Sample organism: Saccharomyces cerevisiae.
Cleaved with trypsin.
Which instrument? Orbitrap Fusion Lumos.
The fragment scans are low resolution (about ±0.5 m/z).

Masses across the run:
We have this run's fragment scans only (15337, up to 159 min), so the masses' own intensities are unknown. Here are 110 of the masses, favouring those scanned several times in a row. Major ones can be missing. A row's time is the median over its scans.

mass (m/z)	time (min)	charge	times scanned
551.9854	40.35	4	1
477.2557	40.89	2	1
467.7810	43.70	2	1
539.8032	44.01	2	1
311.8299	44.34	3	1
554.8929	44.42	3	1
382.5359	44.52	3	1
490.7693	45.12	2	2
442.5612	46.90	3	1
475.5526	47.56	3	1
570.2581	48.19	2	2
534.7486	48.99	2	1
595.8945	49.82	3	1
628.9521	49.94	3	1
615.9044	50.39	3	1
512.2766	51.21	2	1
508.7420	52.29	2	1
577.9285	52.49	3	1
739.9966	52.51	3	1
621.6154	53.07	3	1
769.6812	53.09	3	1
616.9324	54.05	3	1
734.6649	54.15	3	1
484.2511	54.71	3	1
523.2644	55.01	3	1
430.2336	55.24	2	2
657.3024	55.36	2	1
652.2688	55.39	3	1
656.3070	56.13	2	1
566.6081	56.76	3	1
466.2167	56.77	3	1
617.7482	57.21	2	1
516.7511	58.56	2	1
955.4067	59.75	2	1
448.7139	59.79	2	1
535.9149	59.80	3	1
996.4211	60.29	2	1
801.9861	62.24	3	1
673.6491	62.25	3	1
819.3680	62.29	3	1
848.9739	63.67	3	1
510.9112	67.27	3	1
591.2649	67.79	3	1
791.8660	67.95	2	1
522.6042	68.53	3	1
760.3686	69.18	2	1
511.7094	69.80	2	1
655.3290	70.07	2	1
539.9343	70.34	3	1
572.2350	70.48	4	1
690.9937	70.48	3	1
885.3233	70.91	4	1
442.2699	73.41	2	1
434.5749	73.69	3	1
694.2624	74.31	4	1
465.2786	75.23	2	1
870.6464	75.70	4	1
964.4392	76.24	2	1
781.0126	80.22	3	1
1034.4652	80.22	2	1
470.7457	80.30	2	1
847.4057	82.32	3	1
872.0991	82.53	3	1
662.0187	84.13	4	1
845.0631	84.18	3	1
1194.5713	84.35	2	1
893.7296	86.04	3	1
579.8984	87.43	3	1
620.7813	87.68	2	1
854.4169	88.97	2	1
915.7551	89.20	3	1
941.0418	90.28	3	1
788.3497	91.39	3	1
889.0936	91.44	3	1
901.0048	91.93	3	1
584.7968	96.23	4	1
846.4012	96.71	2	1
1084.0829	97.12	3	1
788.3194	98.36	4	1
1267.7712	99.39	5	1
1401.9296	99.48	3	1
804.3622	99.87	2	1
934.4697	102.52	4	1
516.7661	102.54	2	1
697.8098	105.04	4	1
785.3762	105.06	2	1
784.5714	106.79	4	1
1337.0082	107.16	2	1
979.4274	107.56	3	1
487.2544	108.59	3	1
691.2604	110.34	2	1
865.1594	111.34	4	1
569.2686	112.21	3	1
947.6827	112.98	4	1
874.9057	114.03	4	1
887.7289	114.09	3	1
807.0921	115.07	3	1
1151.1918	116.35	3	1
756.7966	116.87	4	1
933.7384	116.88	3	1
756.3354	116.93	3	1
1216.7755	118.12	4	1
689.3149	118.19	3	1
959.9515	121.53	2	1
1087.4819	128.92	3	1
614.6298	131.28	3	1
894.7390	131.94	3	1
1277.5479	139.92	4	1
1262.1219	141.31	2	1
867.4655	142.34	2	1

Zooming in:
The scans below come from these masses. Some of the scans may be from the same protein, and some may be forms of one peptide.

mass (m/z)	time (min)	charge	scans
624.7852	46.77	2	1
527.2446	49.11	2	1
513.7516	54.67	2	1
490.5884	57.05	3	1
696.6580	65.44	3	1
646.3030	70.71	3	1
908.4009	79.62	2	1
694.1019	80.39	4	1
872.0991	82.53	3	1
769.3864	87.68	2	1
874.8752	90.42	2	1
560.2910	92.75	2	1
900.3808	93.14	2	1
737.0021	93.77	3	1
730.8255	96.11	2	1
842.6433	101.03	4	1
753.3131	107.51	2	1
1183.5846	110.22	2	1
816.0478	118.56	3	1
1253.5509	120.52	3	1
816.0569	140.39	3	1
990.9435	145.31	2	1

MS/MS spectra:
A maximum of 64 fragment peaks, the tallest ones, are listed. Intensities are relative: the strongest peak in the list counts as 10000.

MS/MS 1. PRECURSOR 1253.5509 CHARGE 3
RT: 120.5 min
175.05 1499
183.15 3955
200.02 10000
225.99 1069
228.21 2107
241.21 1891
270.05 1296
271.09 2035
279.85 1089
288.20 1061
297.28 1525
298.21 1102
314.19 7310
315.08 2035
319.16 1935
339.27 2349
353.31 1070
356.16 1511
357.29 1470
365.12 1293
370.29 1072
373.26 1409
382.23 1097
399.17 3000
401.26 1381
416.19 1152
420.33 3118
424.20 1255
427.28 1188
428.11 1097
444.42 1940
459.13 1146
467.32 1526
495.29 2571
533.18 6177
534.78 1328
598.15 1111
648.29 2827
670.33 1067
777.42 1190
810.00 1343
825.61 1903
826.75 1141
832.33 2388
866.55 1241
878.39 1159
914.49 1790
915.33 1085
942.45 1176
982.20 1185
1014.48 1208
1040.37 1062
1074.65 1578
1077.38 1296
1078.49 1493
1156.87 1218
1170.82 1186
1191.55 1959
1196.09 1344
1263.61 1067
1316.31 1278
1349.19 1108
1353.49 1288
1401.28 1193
Peptide call: AQNIESSIIEEEEEAEEQNNS(+79.97)INYHEDITGSR selected as M+1 - 75% / AQNIES(+79.97)SIIEEEEEAEEQNNSINYHEDITGSR selected as M+1 - 5% / AQNIESS(+79.97)IIEEEEEAEEQNNSINYHEDITGSR selected as M+1 - 5%
These differ only in where the modification sits.
Matched peaks (top candidate):
| m/z | ion |
|---|---|
| 175.05 | y1 |
| 183.15 | b2-17 |
| 200.02 | b2 |
| 314.19 | b3 |
| 319.16 | y3 |
| 399.17 | a4 |
| 420.33 | y4 |
| 427.28 | b4 |
| 533.18 | y5 |
| 648.29 | y6 |
| 777.42 | y7 |
| 914.49 | y8 |
| 915.33 | y8+i |
| 1077.38 | y9 |
| 1191.55 | y10 |

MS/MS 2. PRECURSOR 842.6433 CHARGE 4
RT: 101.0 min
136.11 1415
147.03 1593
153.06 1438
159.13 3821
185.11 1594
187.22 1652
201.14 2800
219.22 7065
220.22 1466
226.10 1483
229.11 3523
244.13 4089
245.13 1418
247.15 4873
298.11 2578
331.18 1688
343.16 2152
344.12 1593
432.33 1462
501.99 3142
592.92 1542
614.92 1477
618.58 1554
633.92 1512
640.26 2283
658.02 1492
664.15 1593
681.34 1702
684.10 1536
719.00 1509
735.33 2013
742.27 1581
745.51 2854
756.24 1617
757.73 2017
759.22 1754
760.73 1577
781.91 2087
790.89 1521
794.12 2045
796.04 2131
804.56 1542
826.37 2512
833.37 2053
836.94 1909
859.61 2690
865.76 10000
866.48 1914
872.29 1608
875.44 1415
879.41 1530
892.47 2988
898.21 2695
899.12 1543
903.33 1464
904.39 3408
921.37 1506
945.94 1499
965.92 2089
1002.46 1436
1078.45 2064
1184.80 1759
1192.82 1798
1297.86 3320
Peptide call: VFSPMNPINDSHFNENIELS(+79.97)PHQHATSPK - 98%
Matched peaks:
| m/z | ion |
|---|---|
| 147.03 | y1 |
| 219.22 | a2 |
| 226.10 | y2-18 |
| 229.11 | b2-18 |
| 244.13 | y2 |
| 247.15 | b2 |
| 331.18 | y3 |
| 432.33 | y4 |
| 501.99 | y9^2 |
| 640.26 | y6 |
| 756.24 | b7-17 |
| 865.76 | b15^2 or y22^3 |
| 898.21 | y23^3 |
| 965.92 | y17-98^2 |
| 1002.46 | y9 |
| 1192.82 | y21-98^2 |
| 1297.86 | y22^2 or y23-98^2 |

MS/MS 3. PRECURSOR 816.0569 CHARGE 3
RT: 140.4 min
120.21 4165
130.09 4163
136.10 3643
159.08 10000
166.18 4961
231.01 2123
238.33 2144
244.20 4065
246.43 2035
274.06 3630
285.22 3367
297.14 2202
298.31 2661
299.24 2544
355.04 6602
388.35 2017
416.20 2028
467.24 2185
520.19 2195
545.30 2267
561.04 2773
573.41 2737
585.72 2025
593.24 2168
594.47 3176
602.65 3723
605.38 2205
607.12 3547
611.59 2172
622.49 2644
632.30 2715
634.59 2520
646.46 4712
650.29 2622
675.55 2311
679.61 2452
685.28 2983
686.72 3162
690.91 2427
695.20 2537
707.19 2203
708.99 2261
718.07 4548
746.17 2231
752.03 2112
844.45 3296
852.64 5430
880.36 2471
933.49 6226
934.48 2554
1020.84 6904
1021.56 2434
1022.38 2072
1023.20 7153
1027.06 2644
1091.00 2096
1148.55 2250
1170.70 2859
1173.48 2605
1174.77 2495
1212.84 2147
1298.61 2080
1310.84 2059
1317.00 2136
Peptide call: TSPS(+79.97)PAQLYSWQSPTLSFSGPK - 50% / TS(+79.97)PSPAQLYSWQSPTLSFSGPK - 30%
These differ only in where the modification sits.
Matched peaks (top candidate):
| m/z | ion |
|---|---|
| 120.21 | immonium F |
| 136.10 | immonium Y |
| 159.08 | immonium W |
| 244.20 | y2 |
| 388.35 | y4 |
| 467.24 | y9^2 |
| 593.24 | a6 |
| 605.38 | y6-17 |
| 622.49 | y6 |
| 844.45 | b8-18 |
| 933.49 | y9 |
| 934.48 | y9+i |
| 1020.84 | y10 or b18-18^2 |
| 1148.55 | y11 |
| 1173.48 | y21^2 |
| 1298.61 | b11 |

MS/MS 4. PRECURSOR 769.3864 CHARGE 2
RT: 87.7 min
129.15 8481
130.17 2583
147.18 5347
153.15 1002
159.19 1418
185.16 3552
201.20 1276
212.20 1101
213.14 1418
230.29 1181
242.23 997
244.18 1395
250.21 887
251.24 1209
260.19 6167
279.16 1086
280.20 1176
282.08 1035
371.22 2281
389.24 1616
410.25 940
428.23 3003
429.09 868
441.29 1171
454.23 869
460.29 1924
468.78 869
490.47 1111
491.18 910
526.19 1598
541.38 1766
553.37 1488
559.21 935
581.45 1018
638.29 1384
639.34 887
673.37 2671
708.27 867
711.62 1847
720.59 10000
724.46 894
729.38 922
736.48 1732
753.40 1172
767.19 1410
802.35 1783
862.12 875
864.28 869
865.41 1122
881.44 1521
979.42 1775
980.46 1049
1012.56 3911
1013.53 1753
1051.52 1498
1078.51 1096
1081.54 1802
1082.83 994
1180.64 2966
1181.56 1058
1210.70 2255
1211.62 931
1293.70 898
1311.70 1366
Peptide call: KTES(+79.97)PLENVAELK - 99%
Matched peaks:
| m/z | ion |
|---|---|
| 129.15 | y1-18 |
| 147.18 | y1 |
| 212.20 | b2-18 |
| 213.14 | b2-17 |
| 230.29 | b2 |
| 242.23 | y2-18 |
| 260.19 | y2 |
| 371.22 | y3-18 |
| 389.24 | y3 |
| 428.23 | b4-98 |
| 429.09 | b4-98+i |
| 441.29 | b8-98^2 |
| 460.29 | y4 |
| 526.19 | b4 |
| 541.38 | y5-18 or y10-98^2 |
| 559.21 | y5 |
| 638.29 | b6-98 |
| 673.37 | y6 |
| 720.59 | precursor-98^2 |
| 802.35 | y7 |
| 865.41 | b7 |
| 881.44 | b8-98 |
| 979.42 | b8 |
| 1012.56 | y9 |
| 1013.53 | y9+i |
| 1051.52 | b10-98 |
| 1078.51 | b9 |
| 1081.54 | y10-98 |
| 1180.64 | b11-98 |
| 1181.56 | b11-98+i |
| 1210.70 | y11-98 |
| 1211.62 | y11-98+i |
| 1293.70 | b12-98 |
| 1311.70 | y12-98 |

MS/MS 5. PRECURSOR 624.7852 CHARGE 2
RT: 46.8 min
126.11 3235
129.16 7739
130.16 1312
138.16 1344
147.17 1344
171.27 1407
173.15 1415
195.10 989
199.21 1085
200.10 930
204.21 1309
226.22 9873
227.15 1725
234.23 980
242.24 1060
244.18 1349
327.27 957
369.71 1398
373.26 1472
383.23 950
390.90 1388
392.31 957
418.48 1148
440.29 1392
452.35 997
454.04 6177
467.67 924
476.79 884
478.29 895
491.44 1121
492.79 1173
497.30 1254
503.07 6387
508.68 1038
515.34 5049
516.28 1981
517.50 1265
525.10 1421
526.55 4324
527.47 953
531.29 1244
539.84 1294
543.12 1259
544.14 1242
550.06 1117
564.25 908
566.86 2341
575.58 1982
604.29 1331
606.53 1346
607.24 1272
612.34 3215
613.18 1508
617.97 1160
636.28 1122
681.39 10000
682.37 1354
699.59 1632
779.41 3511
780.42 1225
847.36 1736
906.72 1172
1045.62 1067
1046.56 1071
Peptide call: EDPKPS(+79.97)PPSSK - 95%
Matched peaks:
| m/z | ion |
|---|---|
| 129.16 | y1-18 |
| 147.17 | y1 |
| 234.23 | y2 |
| 418.48 | y4 |
| 452.35 | b4-18 |
| 454.04 | y9-98^2 or y8^2 |
| 497.30 | y5-18 |
| 503.07 | y9^2 or b10-98^2 |
| 515.34 | y5 |
| 516.28 | y5+i |
| 636.28 | b6-98 |
| 681.39 | y7-98 |
| 779.41 | y7 |
| 780.42 | y7+i |

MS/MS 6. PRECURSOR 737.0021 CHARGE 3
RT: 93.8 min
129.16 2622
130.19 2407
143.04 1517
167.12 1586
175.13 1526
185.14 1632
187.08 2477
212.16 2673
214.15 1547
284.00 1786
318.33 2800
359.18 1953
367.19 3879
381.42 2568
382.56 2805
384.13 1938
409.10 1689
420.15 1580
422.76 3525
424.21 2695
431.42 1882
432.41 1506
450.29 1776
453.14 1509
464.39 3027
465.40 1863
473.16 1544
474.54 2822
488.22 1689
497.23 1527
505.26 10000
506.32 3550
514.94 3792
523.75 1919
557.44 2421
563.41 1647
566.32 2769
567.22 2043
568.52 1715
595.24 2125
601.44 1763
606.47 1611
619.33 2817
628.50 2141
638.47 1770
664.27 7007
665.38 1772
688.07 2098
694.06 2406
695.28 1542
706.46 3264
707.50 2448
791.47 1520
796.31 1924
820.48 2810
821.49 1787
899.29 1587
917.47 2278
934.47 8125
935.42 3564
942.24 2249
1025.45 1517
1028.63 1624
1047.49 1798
Peptide call: RGS(+79.97)TIS(+79.97)PTTTINNSNPNFK - 50% / RGST(+79.97)IS(+79.97)PTTTINNSNPNFK - 40%
These differ only in where the modification sits.
Matched peaks (top candidate):
| m/z | ion |
|---|---|
| 129.16 | a1 or y1-18 |
| 214.15 | b2 |
| 381.42 | b7-98^2 |
| 505.26 | y4 |
| 506.32 | y4+i |
| 595.24 | b5 |
| 619.33 | y5 |
| 638.47 | b11^2 |
| 664.27 | b6-98 |
| 665.38 | b6-98+i |
| 706.46 | y6 |
| 820.48 | y7 |
| 821.49 | y7+i |
| 917.47 | y8-17 |
| 934.47 | y8 |
| 935.42 | y8+i |
| 1047.49 | y9 |

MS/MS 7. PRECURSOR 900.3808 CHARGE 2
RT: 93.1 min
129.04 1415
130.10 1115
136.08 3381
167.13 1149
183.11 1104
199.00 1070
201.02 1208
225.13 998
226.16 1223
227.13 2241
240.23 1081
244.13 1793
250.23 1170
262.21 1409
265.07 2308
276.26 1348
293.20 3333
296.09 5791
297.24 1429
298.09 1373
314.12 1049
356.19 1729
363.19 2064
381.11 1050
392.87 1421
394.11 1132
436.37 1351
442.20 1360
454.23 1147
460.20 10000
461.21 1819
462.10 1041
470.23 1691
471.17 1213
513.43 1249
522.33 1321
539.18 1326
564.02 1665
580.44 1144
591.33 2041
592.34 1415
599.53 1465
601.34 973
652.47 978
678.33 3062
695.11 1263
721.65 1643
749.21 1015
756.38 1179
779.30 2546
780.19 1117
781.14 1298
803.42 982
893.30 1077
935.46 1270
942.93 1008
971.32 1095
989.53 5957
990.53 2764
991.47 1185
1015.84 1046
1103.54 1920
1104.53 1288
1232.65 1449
Peptide call: SSS(+79.97)PEENPITSMPSEK - 70% / SS(+79.97)SPEENPITSMPSEK - 20% / S(+79.97)SSPEENPITSMPSEK - 10%
These differ only in where the modification sits.
Matched peaks (top candidate):
| m/z | ion |
|---|---|
| 129.04 | y1-18 |
| 244.13 | b3-98 |
| 276.26 | y2 |
| 314.12 | a3 |
| 363.19 | y3 |
| 442.20 | y4-18 |
| 460.20 | y4 |
| 461.21 | y4+i |
| 470.23 | b5-98 |
| 591.33 | y5 |
| 678.33 | y6 |
| 779.30 | y7 |
| 780.19 | y7+i |
| 989.53 | y9 |
| 990.53 | y9+i |
| 1103.54 | y10 |
| 1104.53 | y10+i |
| 1232.65 | y11 |

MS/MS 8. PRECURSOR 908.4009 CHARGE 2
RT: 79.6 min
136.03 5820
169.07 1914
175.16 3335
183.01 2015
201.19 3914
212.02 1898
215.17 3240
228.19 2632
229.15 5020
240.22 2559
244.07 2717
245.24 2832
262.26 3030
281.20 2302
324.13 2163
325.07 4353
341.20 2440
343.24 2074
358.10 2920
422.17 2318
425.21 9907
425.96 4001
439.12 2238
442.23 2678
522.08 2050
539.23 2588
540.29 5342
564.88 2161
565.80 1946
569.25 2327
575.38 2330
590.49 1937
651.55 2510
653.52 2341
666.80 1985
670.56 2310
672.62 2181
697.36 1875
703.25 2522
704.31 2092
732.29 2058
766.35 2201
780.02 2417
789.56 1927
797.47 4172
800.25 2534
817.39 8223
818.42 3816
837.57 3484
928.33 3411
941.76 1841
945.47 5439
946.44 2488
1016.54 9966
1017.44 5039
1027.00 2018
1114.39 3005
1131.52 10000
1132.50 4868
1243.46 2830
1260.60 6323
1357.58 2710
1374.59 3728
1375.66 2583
Peptide call: VDLNNEDAQNYDYSR - 99%
Matched peaks:
| m/z | ion |
|---|---|
| 136.03 | immonium Y |
| 175.16 | y1 |
| 215.17 | b2 |
| 245.24 | y2-17 |
| 262.26 | y2 |
| 425.21 | y3 |
| 442.23 | b4 |
| 539.23 | b5-17 |
| 540.29 | y4 |
| 703.25 | y5 |
| 817.39 | y6 |
| 818.42 | y6+i |
| 945.47 | y7 |
| 946.44 | y7+i |
| 1016.54 | y8 |
| 1017.44 | y8+i |
| 1131.52 | y9 |
| 1132.50 | y9+i |
| 1260.60 | y10 |
| 1357.58 | y11-17 |
| 1374.59 | y11 |
| 1375.66 | y11+i |

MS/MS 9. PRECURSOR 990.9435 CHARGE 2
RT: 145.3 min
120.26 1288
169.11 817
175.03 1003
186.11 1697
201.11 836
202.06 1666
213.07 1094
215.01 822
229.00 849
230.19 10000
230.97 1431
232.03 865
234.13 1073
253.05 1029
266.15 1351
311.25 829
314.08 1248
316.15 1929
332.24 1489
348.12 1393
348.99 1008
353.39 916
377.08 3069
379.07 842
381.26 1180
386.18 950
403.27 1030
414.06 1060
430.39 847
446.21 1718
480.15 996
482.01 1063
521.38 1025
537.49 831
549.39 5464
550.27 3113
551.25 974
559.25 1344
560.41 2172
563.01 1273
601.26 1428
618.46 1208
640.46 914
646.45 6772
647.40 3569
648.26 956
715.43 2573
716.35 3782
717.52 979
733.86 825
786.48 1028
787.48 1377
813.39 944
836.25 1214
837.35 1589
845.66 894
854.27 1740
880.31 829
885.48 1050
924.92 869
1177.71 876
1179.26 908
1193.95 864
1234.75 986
Peptide call: DNFLSLDYEAPS(+79.97)PAFSK - 95%
Matched peaks:
| m/z | ion |
|---|---|
| 120.26 | immonium F |
| 202.06 | a2 |
| 213.07 | b2-17 |
| 230.19 | b2 |
| 234.13 | y2 |
| 377.08 | b3 |
| 381.26 | y3 |
| 549.39 | y5 |
| 559.25 | b5-18 |
| 560.41 | b5-17 |
| 618.46 | y6-98 |
| 646.45 | y11^2 |
| 715.43 | y7-98 |
| 716.35 | y6 |
| 717.52 | y6+i |
| 786.48 | y8-98 |
| 787.48 | b7-18 |
| 813.39 | y7 |

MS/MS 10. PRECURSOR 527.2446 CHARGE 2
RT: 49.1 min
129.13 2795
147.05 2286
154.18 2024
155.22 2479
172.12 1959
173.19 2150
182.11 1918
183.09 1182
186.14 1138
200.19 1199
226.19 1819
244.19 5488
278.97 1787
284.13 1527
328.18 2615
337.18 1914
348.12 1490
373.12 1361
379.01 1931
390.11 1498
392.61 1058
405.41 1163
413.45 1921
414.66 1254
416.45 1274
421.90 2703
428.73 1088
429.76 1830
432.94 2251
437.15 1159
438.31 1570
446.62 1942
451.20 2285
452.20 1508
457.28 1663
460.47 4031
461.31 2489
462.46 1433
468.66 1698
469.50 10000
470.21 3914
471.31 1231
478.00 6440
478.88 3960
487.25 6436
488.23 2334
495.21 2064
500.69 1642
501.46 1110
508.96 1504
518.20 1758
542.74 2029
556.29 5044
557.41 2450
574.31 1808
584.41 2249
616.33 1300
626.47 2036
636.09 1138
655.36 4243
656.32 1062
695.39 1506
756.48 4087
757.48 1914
Peptide call: QATVS(+79.97)PNTR - 90% / QAT(+79.97)VSPNTR - 10%
These differ only in where the modification sits.
Matched peaks (top candidate):
| m/z | ion |
|---|---|
| 172.12 | a2 |
| 182.11 | b2-18 |
| 200.19 | b2 |
| 244.19 | y4^2 |
| 284.13 | b3-17 |
| 390.11 | y3 |
| 478.00 | precursor-98^2 |
| 487.25 | y4 |
| 488.23 | y4+i |
| 518.20 | precursor-18^2 |
| 556.29 | y5-98 |
| 557.41 | y5-98+i |
| 655.36 | y6-98 |
| 656.32 | y6-98+i |
| 756.48 | y7-98 |
| 757.48 | y7-98+i |

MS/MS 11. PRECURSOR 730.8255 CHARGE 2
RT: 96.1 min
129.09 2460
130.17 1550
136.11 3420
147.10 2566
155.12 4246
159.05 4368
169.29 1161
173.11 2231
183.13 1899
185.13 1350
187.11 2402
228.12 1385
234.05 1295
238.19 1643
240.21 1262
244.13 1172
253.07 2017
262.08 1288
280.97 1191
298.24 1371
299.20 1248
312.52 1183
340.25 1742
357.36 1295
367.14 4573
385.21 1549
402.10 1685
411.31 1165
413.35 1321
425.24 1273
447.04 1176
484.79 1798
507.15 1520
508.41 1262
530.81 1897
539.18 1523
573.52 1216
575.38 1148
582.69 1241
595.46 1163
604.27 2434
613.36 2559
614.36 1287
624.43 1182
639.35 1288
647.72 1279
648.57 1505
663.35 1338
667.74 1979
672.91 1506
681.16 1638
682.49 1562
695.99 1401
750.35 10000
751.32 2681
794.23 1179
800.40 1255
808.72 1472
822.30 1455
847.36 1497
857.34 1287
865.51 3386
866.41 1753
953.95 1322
Peptide call: S(+79.97)ITTIDPNNYDK - 85% / SIT(+79.97)TIDPNNYDK - 5% / SITT(+79.97)IDPNNYDK - 5%
These differ only in where the modification sits.
Matched peaks (top candidate):
| m/z | ion |
|---|---|
| 129.09 | y1-18 |
| 136.11 | immonium Y |
| 147.10 | y1 |
| 183.13 | b2-98 |
| 244.13 | y2-18 |
| 253.07 | a2 |
| 262.08 | y2 |
| 280.97 | b2 |
| 385.21 | b4-98 |
| 425.24 | y3 |
| 539.18 | y4 |
| 613.36 | b6-98 |
| 614.36 | b6-98+i |
| 750.35 | y6 |
| 751.32 | y6+i |
| 847.36 | y7-18 |
| 865.51 | y7 |
| 866.41 | y7+i |

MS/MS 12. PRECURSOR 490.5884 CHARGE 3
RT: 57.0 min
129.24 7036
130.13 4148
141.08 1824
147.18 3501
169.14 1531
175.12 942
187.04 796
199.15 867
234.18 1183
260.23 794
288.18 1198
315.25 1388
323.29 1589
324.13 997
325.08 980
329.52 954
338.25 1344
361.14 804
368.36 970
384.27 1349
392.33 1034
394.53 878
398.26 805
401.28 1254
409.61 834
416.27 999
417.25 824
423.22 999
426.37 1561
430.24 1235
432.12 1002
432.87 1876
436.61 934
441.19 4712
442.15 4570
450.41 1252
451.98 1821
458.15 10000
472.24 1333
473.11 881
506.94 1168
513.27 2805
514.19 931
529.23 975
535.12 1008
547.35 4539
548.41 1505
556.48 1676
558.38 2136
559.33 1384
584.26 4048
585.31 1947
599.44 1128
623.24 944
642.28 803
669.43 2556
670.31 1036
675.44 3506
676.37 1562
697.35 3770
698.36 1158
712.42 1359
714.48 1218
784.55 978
Peptide call: RSAS(+79.97)EAIKGETLK - 80% / RS(+79.97)ASEAIKGETLK - 20%
These differ only in where the modification sits.
Matched peaks (top candidate):
| m/z | ion |
|---|---|
| 129.24 | a1 or y1-18 |
| 147.18 | y1 |
| 260.23 | y2 |
| 315.25 | b3 |
| 361.14 | y3 |
| 384.27 | b4-98 |
| 398.26 | b7^2 |
| 430.24 | y8^2 |
| 458.15 | precursor-98^3 |
| 513.27 | b5-98 |
| 514.19 | b5-98+i |
| 547.35 | y5 |
| 548.41 | y5+i |
| 584.26 | b6-98 |
| 585.31 | b6-98+i |
| 675.44 | y6 |
| 676.37 | y6+i |
| 697.35 | b7-98 |
| 698.36 | b7-98+i |

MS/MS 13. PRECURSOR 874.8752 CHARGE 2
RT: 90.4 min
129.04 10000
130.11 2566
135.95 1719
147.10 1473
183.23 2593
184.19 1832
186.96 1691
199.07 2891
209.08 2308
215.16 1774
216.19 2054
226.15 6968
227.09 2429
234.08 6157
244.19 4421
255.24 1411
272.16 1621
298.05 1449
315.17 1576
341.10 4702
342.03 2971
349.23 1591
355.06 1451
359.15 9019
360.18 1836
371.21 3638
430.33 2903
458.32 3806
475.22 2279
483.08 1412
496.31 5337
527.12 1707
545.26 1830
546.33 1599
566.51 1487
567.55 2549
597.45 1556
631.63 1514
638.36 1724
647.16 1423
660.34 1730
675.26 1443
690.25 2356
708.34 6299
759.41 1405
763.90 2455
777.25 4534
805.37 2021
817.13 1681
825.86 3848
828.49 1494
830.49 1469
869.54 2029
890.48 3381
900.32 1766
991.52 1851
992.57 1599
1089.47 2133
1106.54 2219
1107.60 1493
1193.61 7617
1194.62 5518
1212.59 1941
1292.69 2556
Peptide call: DKDVSDTLS(+79.97)PDFDSK - 95%
Matched peaks:
| m/z | ion |
|---|---|
| 129.04 | y1-18 |
| 147.10 | y1 |
| 216.19 | a2 or y2-18 |
| 226.15 | b2-18 |
| 234.08 | y2 |
| 244.19 | b2 |
| 341.10 | b3-18 |
| 349.23 | y3 |
| 359.15 | b3 |
| 360.18 | b3+i |
| 430.33 | a4 |
| 458.32 | b4 |
| 496.31 | y4 |
| 545.26 | b5 |
| 597.45 | y11-98^2 |
| 660.34 | b6 |
| 708.34 | y6 |
| 777.25 | y7-98 |
| 825.86 | precursor-98^2 |
| 890.48 | y8-98 |
| 991.52 | y9-98 |
| 1089.47 | y9 |
| 1106.54 | y10-98 |
| 1107.60 | y10-98+i |
| 1193.61 | y11-98 |
| 1194.62 | y11-98+i |
| 1292.69 | y12-98 |

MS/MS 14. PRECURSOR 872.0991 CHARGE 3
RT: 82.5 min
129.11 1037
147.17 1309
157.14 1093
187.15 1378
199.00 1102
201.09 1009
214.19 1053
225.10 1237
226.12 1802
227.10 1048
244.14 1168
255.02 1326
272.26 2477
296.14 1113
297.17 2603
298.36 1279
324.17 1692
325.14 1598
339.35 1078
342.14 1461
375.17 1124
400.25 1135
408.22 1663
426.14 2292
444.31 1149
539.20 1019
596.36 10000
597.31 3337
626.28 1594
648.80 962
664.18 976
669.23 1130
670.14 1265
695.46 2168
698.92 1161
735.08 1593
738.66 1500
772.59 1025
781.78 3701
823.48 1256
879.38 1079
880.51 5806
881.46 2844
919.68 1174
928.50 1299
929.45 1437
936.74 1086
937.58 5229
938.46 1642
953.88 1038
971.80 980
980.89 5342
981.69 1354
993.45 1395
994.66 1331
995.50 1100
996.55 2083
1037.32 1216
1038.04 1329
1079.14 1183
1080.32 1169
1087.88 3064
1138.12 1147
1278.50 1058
Peptide call: S(+79.97)SSVTLSPTISHNNNN(+0.98)GKVPVQPR - 70% / S(+79.97)SSVTLSPTISHN(+0.98)NNNGKVPVQPR - 10% / S(+79.97)SSVTLSPTISHNNN(+0.98)NGKVPVQPR - 5%
Matched peaks (top candidate):
| m/z | ion |
|---|---|
| 157.14 | b2-98 or y1-18 |
| 244.14 | b3-98 |
| 255.02 | b2 |
| 272.26 | y2 |
| 324.17 | b3-18 |
| 342.14 | b3 |
| 400.25 | y3 |
| 444.31 | b5-98 |
| 596.36 | y5 |
| 597.31 | y5+i |
| 669.23 | y12^2 |
| 695.46 | y6 |
| 772.59 | y14-18^2 |
| 823.48 | y7 |
| 880.51 | y8 |
| 881.46 | y8+i |
| 980.89 | y18^2 |
| 1037.32 | y19^2 |
| 1087.88 | y20^2 |

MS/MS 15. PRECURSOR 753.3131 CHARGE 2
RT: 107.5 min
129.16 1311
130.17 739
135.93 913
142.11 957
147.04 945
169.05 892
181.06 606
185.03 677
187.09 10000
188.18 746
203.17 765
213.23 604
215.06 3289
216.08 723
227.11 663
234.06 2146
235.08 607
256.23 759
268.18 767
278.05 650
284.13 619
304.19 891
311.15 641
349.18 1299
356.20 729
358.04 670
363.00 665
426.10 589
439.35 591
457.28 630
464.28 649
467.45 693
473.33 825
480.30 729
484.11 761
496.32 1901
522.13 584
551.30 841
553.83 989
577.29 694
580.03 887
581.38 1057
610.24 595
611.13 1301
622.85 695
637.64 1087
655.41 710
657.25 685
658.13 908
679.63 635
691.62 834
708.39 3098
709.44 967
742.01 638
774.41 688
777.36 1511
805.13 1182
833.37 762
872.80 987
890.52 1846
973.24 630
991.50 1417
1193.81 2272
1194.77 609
Against scan 13, the neutral mass is about 243.12 Da lighter. Shared peaks include that scan's y1, y2, y3 and y6. Shifted by that mass: that scan's b4 to 215.06 (b2 here).
Peptide call: DVSDTLS(+79.97)PDFDSK - 90% / DVSDT(+79.97)LSPDFDSK - 5%
These differ only in where the modification sits.
Matched peaks (top candidate):
| m/z | ion |
|---|---|
| 129.16 | y1-18 |
| 147.04 | y1 |
| 187.09 | a2 |
| 215.06 | b2 |
| 234.06 | y2 |
| 284.13 | b3-18 |
| 349.18 | y3 |
| 496.32 | y4 or y9-98^2 |
| 553.83 | y10-98^2 |
| 611.13 | y5 |
| 708.39 | y6 |
| 709.44 | y6+i |
| 777.36 | y7-98 |
| 890.52 | y8-98 |
| 991.50 | y9-98 |

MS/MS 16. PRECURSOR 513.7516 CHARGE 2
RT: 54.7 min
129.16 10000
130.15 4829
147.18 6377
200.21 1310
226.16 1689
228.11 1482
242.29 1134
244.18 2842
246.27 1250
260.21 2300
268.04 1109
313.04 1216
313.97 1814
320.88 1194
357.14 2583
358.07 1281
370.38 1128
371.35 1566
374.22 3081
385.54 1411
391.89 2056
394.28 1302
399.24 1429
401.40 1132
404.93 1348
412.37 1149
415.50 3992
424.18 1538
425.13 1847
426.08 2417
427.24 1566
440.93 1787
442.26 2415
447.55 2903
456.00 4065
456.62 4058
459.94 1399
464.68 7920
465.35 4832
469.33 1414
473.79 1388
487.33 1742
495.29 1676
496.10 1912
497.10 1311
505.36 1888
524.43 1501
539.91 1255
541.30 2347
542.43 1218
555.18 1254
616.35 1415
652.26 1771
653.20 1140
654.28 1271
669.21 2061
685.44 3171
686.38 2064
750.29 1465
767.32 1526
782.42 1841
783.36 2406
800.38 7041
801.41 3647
Peptide call: KDS(+79.97)ELNIK - 98%
Matched peaks:
| m/z | ion |
|---|---|
| 129.16 | y1-18 |
| 147.18 | y1 |
| 226.16 | b2-18 |
| 244.18 | b2 |
| 260.21 | y2 |
| 374.22 | y3 |
| 442.26 | b4-98 |
| 464.68 | precursor-98^2 |
| 487.33 | y4 |
| 616.35 | y5 |
| 685.44 | y6-98 |
| 750.29 | b6-17 |
| 767.32 | b6 |
| 782.42 | b7-98 |
| 783.36 | y6 |
| 800.38 | y7-98 |
| 801.41 | y7-98+i |

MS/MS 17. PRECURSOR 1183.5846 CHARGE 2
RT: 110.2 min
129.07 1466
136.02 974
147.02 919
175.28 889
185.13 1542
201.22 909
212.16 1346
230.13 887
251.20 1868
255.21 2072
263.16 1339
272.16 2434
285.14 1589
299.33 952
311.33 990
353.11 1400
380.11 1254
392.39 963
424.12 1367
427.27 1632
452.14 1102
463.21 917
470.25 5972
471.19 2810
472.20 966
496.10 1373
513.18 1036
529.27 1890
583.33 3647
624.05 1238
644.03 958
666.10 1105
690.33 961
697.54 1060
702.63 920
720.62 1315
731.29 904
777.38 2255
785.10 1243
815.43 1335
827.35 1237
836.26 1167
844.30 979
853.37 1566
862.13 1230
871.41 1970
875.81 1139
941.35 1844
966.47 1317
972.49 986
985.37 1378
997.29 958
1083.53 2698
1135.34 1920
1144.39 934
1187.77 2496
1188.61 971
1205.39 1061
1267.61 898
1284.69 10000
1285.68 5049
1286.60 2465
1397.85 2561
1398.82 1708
Peptide call: KTS(+79.97)QSLEDLPSQQNFIPTPR - 65% / KTSQS(+79.97)LEDLPSQQNFIPTPR - 30% / KT(+79.97)SQSLEDLPSQQNFIPTPR - 5%
These differ only in where the modification sits.
Matched peaks (top candidate):
| m/z | ion |
|---|---|
| 212.16 | b2-18 |
| 230.13 | b2 |
| 272.16 | y2 |
| 299.33 | b3-98 |
| 380.11 | b3-17 |
| 427.27 | b4-98 |
| 470.25 | y4 |
| 583.33 | y5 |
| 836.26 | b7-18 |
| 871.41 | b8-98 |
| 941.35 | a8 |
| 972.49 | y8 |
| 1083.53 | y9-17 |
| 1187.77 | y10 |
| 1188.61 | y10+i |
| 1267.61 | y11-17 |
| 1284.69 | y11 |
| 1285.68 | y11+i |
| 1397.85 | y12 |
| 1398.82 | y12+i |

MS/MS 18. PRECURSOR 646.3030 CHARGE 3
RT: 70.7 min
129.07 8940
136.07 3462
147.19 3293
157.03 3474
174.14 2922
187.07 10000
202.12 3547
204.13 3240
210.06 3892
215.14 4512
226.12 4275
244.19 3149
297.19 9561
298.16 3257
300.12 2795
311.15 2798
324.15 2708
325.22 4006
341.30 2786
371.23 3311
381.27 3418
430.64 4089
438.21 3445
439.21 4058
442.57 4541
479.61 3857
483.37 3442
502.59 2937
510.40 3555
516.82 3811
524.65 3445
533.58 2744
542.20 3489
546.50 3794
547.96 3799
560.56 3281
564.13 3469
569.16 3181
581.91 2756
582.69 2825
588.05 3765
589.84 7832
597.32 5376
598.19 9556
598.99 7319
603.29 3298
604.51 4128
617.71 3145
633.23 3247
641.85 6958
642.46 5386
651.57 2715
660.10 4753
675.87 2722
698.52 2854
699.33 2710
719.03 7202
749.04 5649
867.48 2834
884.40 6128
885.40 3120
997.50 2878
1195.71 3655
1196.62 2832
Peptide call: S(+79.97)SSVTLSPTISHNNNNGK - 55% / SS(+79.97)SVTLSPTISHNNNNGK - 35% / SSS(+79.97)VTLSPTISHNNNNGK - 5%
These differ only in where the modification sits.
Matched peaks (top candidate):
| m/z | ion |
|---|---|
| 129.07 | y1-18 |
| 147.19 | y1 |
| 157.03 | b2-98 |
| 204.13 | y2 |
| 300.12 | y3-18 |
| 324.15 | b3-18 |
| 542.20 | b5 |
| 546.50 | y5 |
| 598.19 | y11^2 |
| 641.85 | y12^2 |
| 660.10 | y6 |
| 698.52 | y13^2 |
| 749.04 | y14^2 |
| 867.48 | b16^2 |
| 884.40 | y8 |
| 997.50 | y9 |
| 1195.71 | y11 |
| 1196.62 | y11+i |

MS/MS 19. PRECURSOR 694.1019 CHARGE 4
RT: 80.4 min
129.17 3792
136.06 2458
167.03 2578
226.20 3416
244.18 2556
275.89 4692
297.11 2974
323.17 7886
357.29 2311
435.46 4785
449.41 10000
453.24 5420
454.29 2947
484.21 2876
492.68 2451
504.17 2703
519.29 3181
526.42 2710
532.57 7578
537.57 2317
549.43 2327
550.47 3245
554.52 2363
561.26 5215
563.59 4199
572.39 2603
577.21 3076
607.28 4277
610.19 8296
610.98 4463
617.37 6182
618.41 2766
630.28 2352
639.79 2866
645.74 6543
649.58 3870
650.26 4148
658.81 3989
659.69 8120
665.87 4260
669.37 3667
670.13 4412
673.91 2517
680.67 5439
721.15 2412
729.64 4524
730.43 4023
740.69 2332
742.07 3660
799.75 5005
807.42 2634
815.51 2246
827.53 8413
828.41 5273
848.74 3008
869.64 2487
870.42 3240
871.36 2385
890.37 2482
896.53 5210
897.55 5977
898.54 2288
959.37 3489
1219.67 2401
Peptide call: RAPKPPSYPS(+79.97)PAQPPKS(+79.97)PLLNNTR - 90% / RAPKPPS(+79.97)YPSPAQPPKS(+79.97)PLLNNTR - 5%
These differ only in where the modification sits.
Matched peaks (top candidate):
| m/z | ion |
|---|---|
| 129.17 | a1 |
| 136.06 | immonium Y |
| 275.89 | b5^2 |
| 449.41 | b8^2 |
| 453.24 | b4 |
| 504.17 | y4 |
| 550.47 | b5 |
| 617.37 | y5 |
| 618.41 | y5+i |
| 630.28 | b11^2 or b6-17 |
| 658.81 | y11^2 |
| 669.37 | precursor-98^4 |
| 673.91 | y12-98^2 |
| 680.67 | b13-98^2 or y17^3 |
| 729.64 | b13^2 |
| 730.43 | y6 |
| 742.07 | y19^3 or y20-98^3 |
| 827.53 | y7 |
| 828.41 | y7+i |
| 890.37 | y15^2 or b16^2 |
| 896.53 | y8-98 |
| 897.55 | b8 |
| 898.54 | b8+i |
| 1219.67 | y10 |

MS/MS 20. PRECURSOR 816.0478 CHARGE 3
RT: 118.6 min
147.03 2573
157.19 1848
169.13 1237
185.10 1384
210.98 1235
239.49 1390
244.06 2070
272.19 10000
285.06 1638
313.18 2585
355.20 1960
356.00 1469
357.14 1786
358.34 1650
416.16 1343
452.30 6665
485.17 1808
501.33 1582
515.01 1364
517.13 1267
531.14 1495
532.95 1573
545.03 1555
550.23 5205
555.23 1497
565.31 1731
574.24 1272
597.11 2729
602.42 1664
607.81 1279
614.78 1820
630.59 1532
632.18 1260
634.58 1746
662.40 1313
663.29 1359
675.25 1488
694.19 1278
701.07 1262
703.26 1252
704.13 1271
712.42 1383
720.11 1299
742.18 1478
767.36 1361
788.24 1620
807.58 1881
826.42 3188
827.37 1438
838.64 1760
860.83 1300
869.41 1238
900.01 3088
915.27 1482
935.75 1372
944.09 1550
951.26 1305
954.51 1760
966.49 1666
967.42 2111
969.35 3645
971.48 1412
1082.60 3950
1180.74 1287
Peptide call: KTSQS(+79.97)LEDLPSQQNFIPT(+79.97)PR - 40% / KTS(+79.97)QSLEDLPSQQNFIPT(+79.97)PR - 30% / KT(+79.97)SQSLEDLPSQQNFIPT(+79.97)PR - 30%
These differ only in where the modification sits.
Matched peaks (top candidate):
| m/z | ion |
|---|---|
| 157.19 | y1-18 |
| 272.19 | y2 |
| 355.20 | y3-98 |
| 452.30 | y4-98 |
| 485.17 | b8^2 |
| 550.23 | y4 |
| 565.31 | y5-98 |
| 634.58 | y10^2 |
| 663.29 | y5 |
| 712.42 | y6-98 |
| 826.42 | y7-98 |
| 827.37 | y7-98+i |
| 900.01 | b16-98^2 |
| 954.51 | y8-98 |
| 969.35 | b8 |
| 1082.60 | b9 or y9-98 |
| 1180.74 | y9 |

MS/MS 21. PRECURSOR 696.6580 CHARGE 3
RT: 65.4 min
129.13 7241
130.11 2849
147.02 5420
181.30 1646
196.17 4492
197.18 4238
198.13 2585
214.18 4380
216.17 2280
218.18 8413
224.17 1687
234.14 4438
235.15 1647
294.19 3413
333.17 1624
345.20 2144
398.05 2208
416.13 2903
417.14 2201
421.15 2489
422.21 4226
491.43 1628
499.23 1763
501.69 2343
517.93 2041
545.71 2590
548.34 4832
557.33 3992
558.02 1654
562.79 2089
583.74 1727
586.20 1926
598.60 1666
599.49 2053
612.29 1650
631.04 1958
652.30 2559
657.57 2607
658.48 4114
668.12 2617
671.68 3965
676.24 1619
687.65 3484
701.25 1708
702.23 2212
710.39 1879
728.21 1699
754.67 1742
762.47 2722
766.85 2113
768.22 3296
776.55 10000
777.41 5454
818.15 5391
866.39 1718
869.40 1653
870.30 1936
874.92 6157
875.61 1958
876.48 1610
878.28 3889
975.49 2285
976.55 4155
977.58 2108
Peptide call: QINT(+79.97)PLQEHVREDDDAK - 98%
Matched peaks:
| m/z | ion |
|---|---|
| 129.13 | y1-18 |
| 147.02 | y1 |
| 214.18 | a2 |
| 218.18 | y2 |
| 224.17 | b2-18 |
| 333.17 | y3 |
| 586.20 | b14^3 |
| 671.68 | y11^2 |
| 728.21 | y12^2 |
| 776.55 | y13^2 |
| 869.40 | b14-18^2 |
| 874.92 | y15-98^2 |
| 878.28 | b14^2 |

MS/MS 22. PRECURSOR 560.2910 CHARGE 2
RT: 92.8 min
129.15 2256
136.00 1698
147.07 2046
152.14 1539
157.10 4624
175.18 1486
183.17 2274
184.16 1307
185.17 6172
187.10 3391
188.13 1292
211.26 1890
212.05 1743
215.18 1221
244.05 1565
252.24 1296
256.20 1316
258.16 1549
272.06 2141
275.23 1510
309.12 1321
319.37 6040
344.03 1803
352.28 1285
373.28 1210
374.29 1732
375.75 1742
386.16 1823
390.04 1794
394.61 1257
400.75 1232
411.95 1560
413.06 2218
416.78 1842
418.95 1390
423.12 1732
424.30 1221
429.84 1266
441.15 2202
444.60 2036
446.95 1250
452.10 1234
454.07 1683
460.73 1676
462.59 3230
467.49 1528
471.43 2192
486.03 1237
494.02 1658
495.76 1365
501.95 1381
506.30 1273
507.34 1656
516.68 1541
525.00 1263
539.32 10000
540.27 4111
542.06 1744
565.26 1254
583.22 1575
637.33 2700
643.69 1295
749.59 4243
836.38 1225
Peptide call: ALSPIPS(+79.97)PTR selected as M+1 - 85%
Matched peaks:
| m/z | ion |
|---|---|
| 157.10 | a2 or y1-18 |
| 175.18 | y1 |
| 185.17 | b2 |
| 258.16 | y2-18 |
| 272.06 | b3 |
| 319.37 | y5^2 |
| 373.28 | y3 |
| 539.32 | y5-98 |
| 637.33 | y5 |
| 749.59 | y7-98 |
| 836.38 | y8-98 |

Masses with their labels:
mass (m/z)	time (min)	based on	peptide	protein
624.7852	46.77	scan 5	EDPKPS(+79.97)PPSSK	BNI4
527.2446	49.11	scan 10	QATVS(+79.97)PNTR (site uncertain)	MSN4
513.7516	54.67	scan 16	KDS(+79.97)ELNIK	STR3
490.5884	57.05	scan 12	RSAS(+79.97)EAIKGETLK (site uncertain)	BOI2
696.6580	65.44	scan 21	QINT(+79.97)PLQEHVREDDDAK	BNI4
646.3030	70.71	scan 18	S(+79.97)SSVTLSPTISHNNNNGK (site uncertain)	MSN4
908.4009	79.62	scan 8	VDLNNEDAQNYDYSR	STR3
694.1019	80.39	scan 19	RAPKPPSYPS(+79.97)PAQPPKS(+79.97)PLLNNTR (site uncertain)	BOI2
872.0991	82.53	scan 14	S(+79.97)SSVTLSPTISHNNNN(+0.98)GKVPVQPR (uncertain)	MSN4
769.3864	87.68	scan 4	KTES(+79.97)PLENVAELK	DEF1
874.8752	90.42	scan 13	DKDVSDTLS(+79.97)PDFDSK	BOI2
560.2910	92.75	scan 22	ALSPIPS(+79.97)PTR selected as M+1	BOI2
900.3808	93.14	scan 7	SSS(+79.97)PEENPITSMPSEK (site uncertain)	BOI2
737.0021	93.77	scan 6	RGS(+79.97)TIS(+79.97)PTTTINNSNPNFK (site uncertain)	MSN4
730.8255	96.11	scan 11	S(+79.97)ITTIDPNNYDK (site uncertain)	MSN4
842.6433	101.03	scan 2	VFSPMNPINDSHFNENIELS(+79.97)PHQHATSPK	MSN4
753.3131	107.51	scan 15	DVSDTLS(+79.97)PDFDSK (site uncertain)	BOI2
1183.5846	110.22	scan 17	KTS(+79.97)QSLEDLPSQQNFIPTPR (site uncertain)	BOI2
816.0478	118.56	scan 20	KTSQS(+79.97)LEDLPSQQNFIPT(+79.97)PR (site uncertain)	BOI2
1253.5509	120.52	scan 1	AQNIESSIIEEEEEAEEQNNS(+79.97)INYHEDITGSR selected as M+1 (site uncertain)	BNI4
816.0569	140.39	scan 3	TSPS(+79.97)PAQLYSWQSPTLSFSGPK (only a guess)	BOI2, if the peptide is right
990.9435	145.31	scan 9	DNFLSLDYEAPS(+79.97)PAFSK	BNI4

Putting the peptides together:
- Scans 1, 5, 9 and 21: 4 peptides of Protein BNI4 (BNI4, P53858). These scans cover residues 113-144, 242-252, 440-456 and 465-481 of its 892 residues.
- Scans 2, 6, 10, 11, 14 and 18: 6 peptides of Zinc finger protein MSN4 (MSN4, P33749). These scans cover residues 159-187, 314-332, 519-527, 531-554 and 558-569 of its 630 residues.
- Scans 7, 12, 13, 15, 17, 19, 20 and 22: 7 peptides of BEM1-interacting protein 2 (BOI2, P39969). These scans cover residues 20-34, 371-390, 441-464, 517-526, 665-680 and 720-732 of its 1040 residues. Scan 3 may belong here too.
- Scans 8 and 16: 2 peptides of Cystathionine beta-lyase (STR3, P53101). These scans cover residues 35-49 and 454-461 of its 465 residues.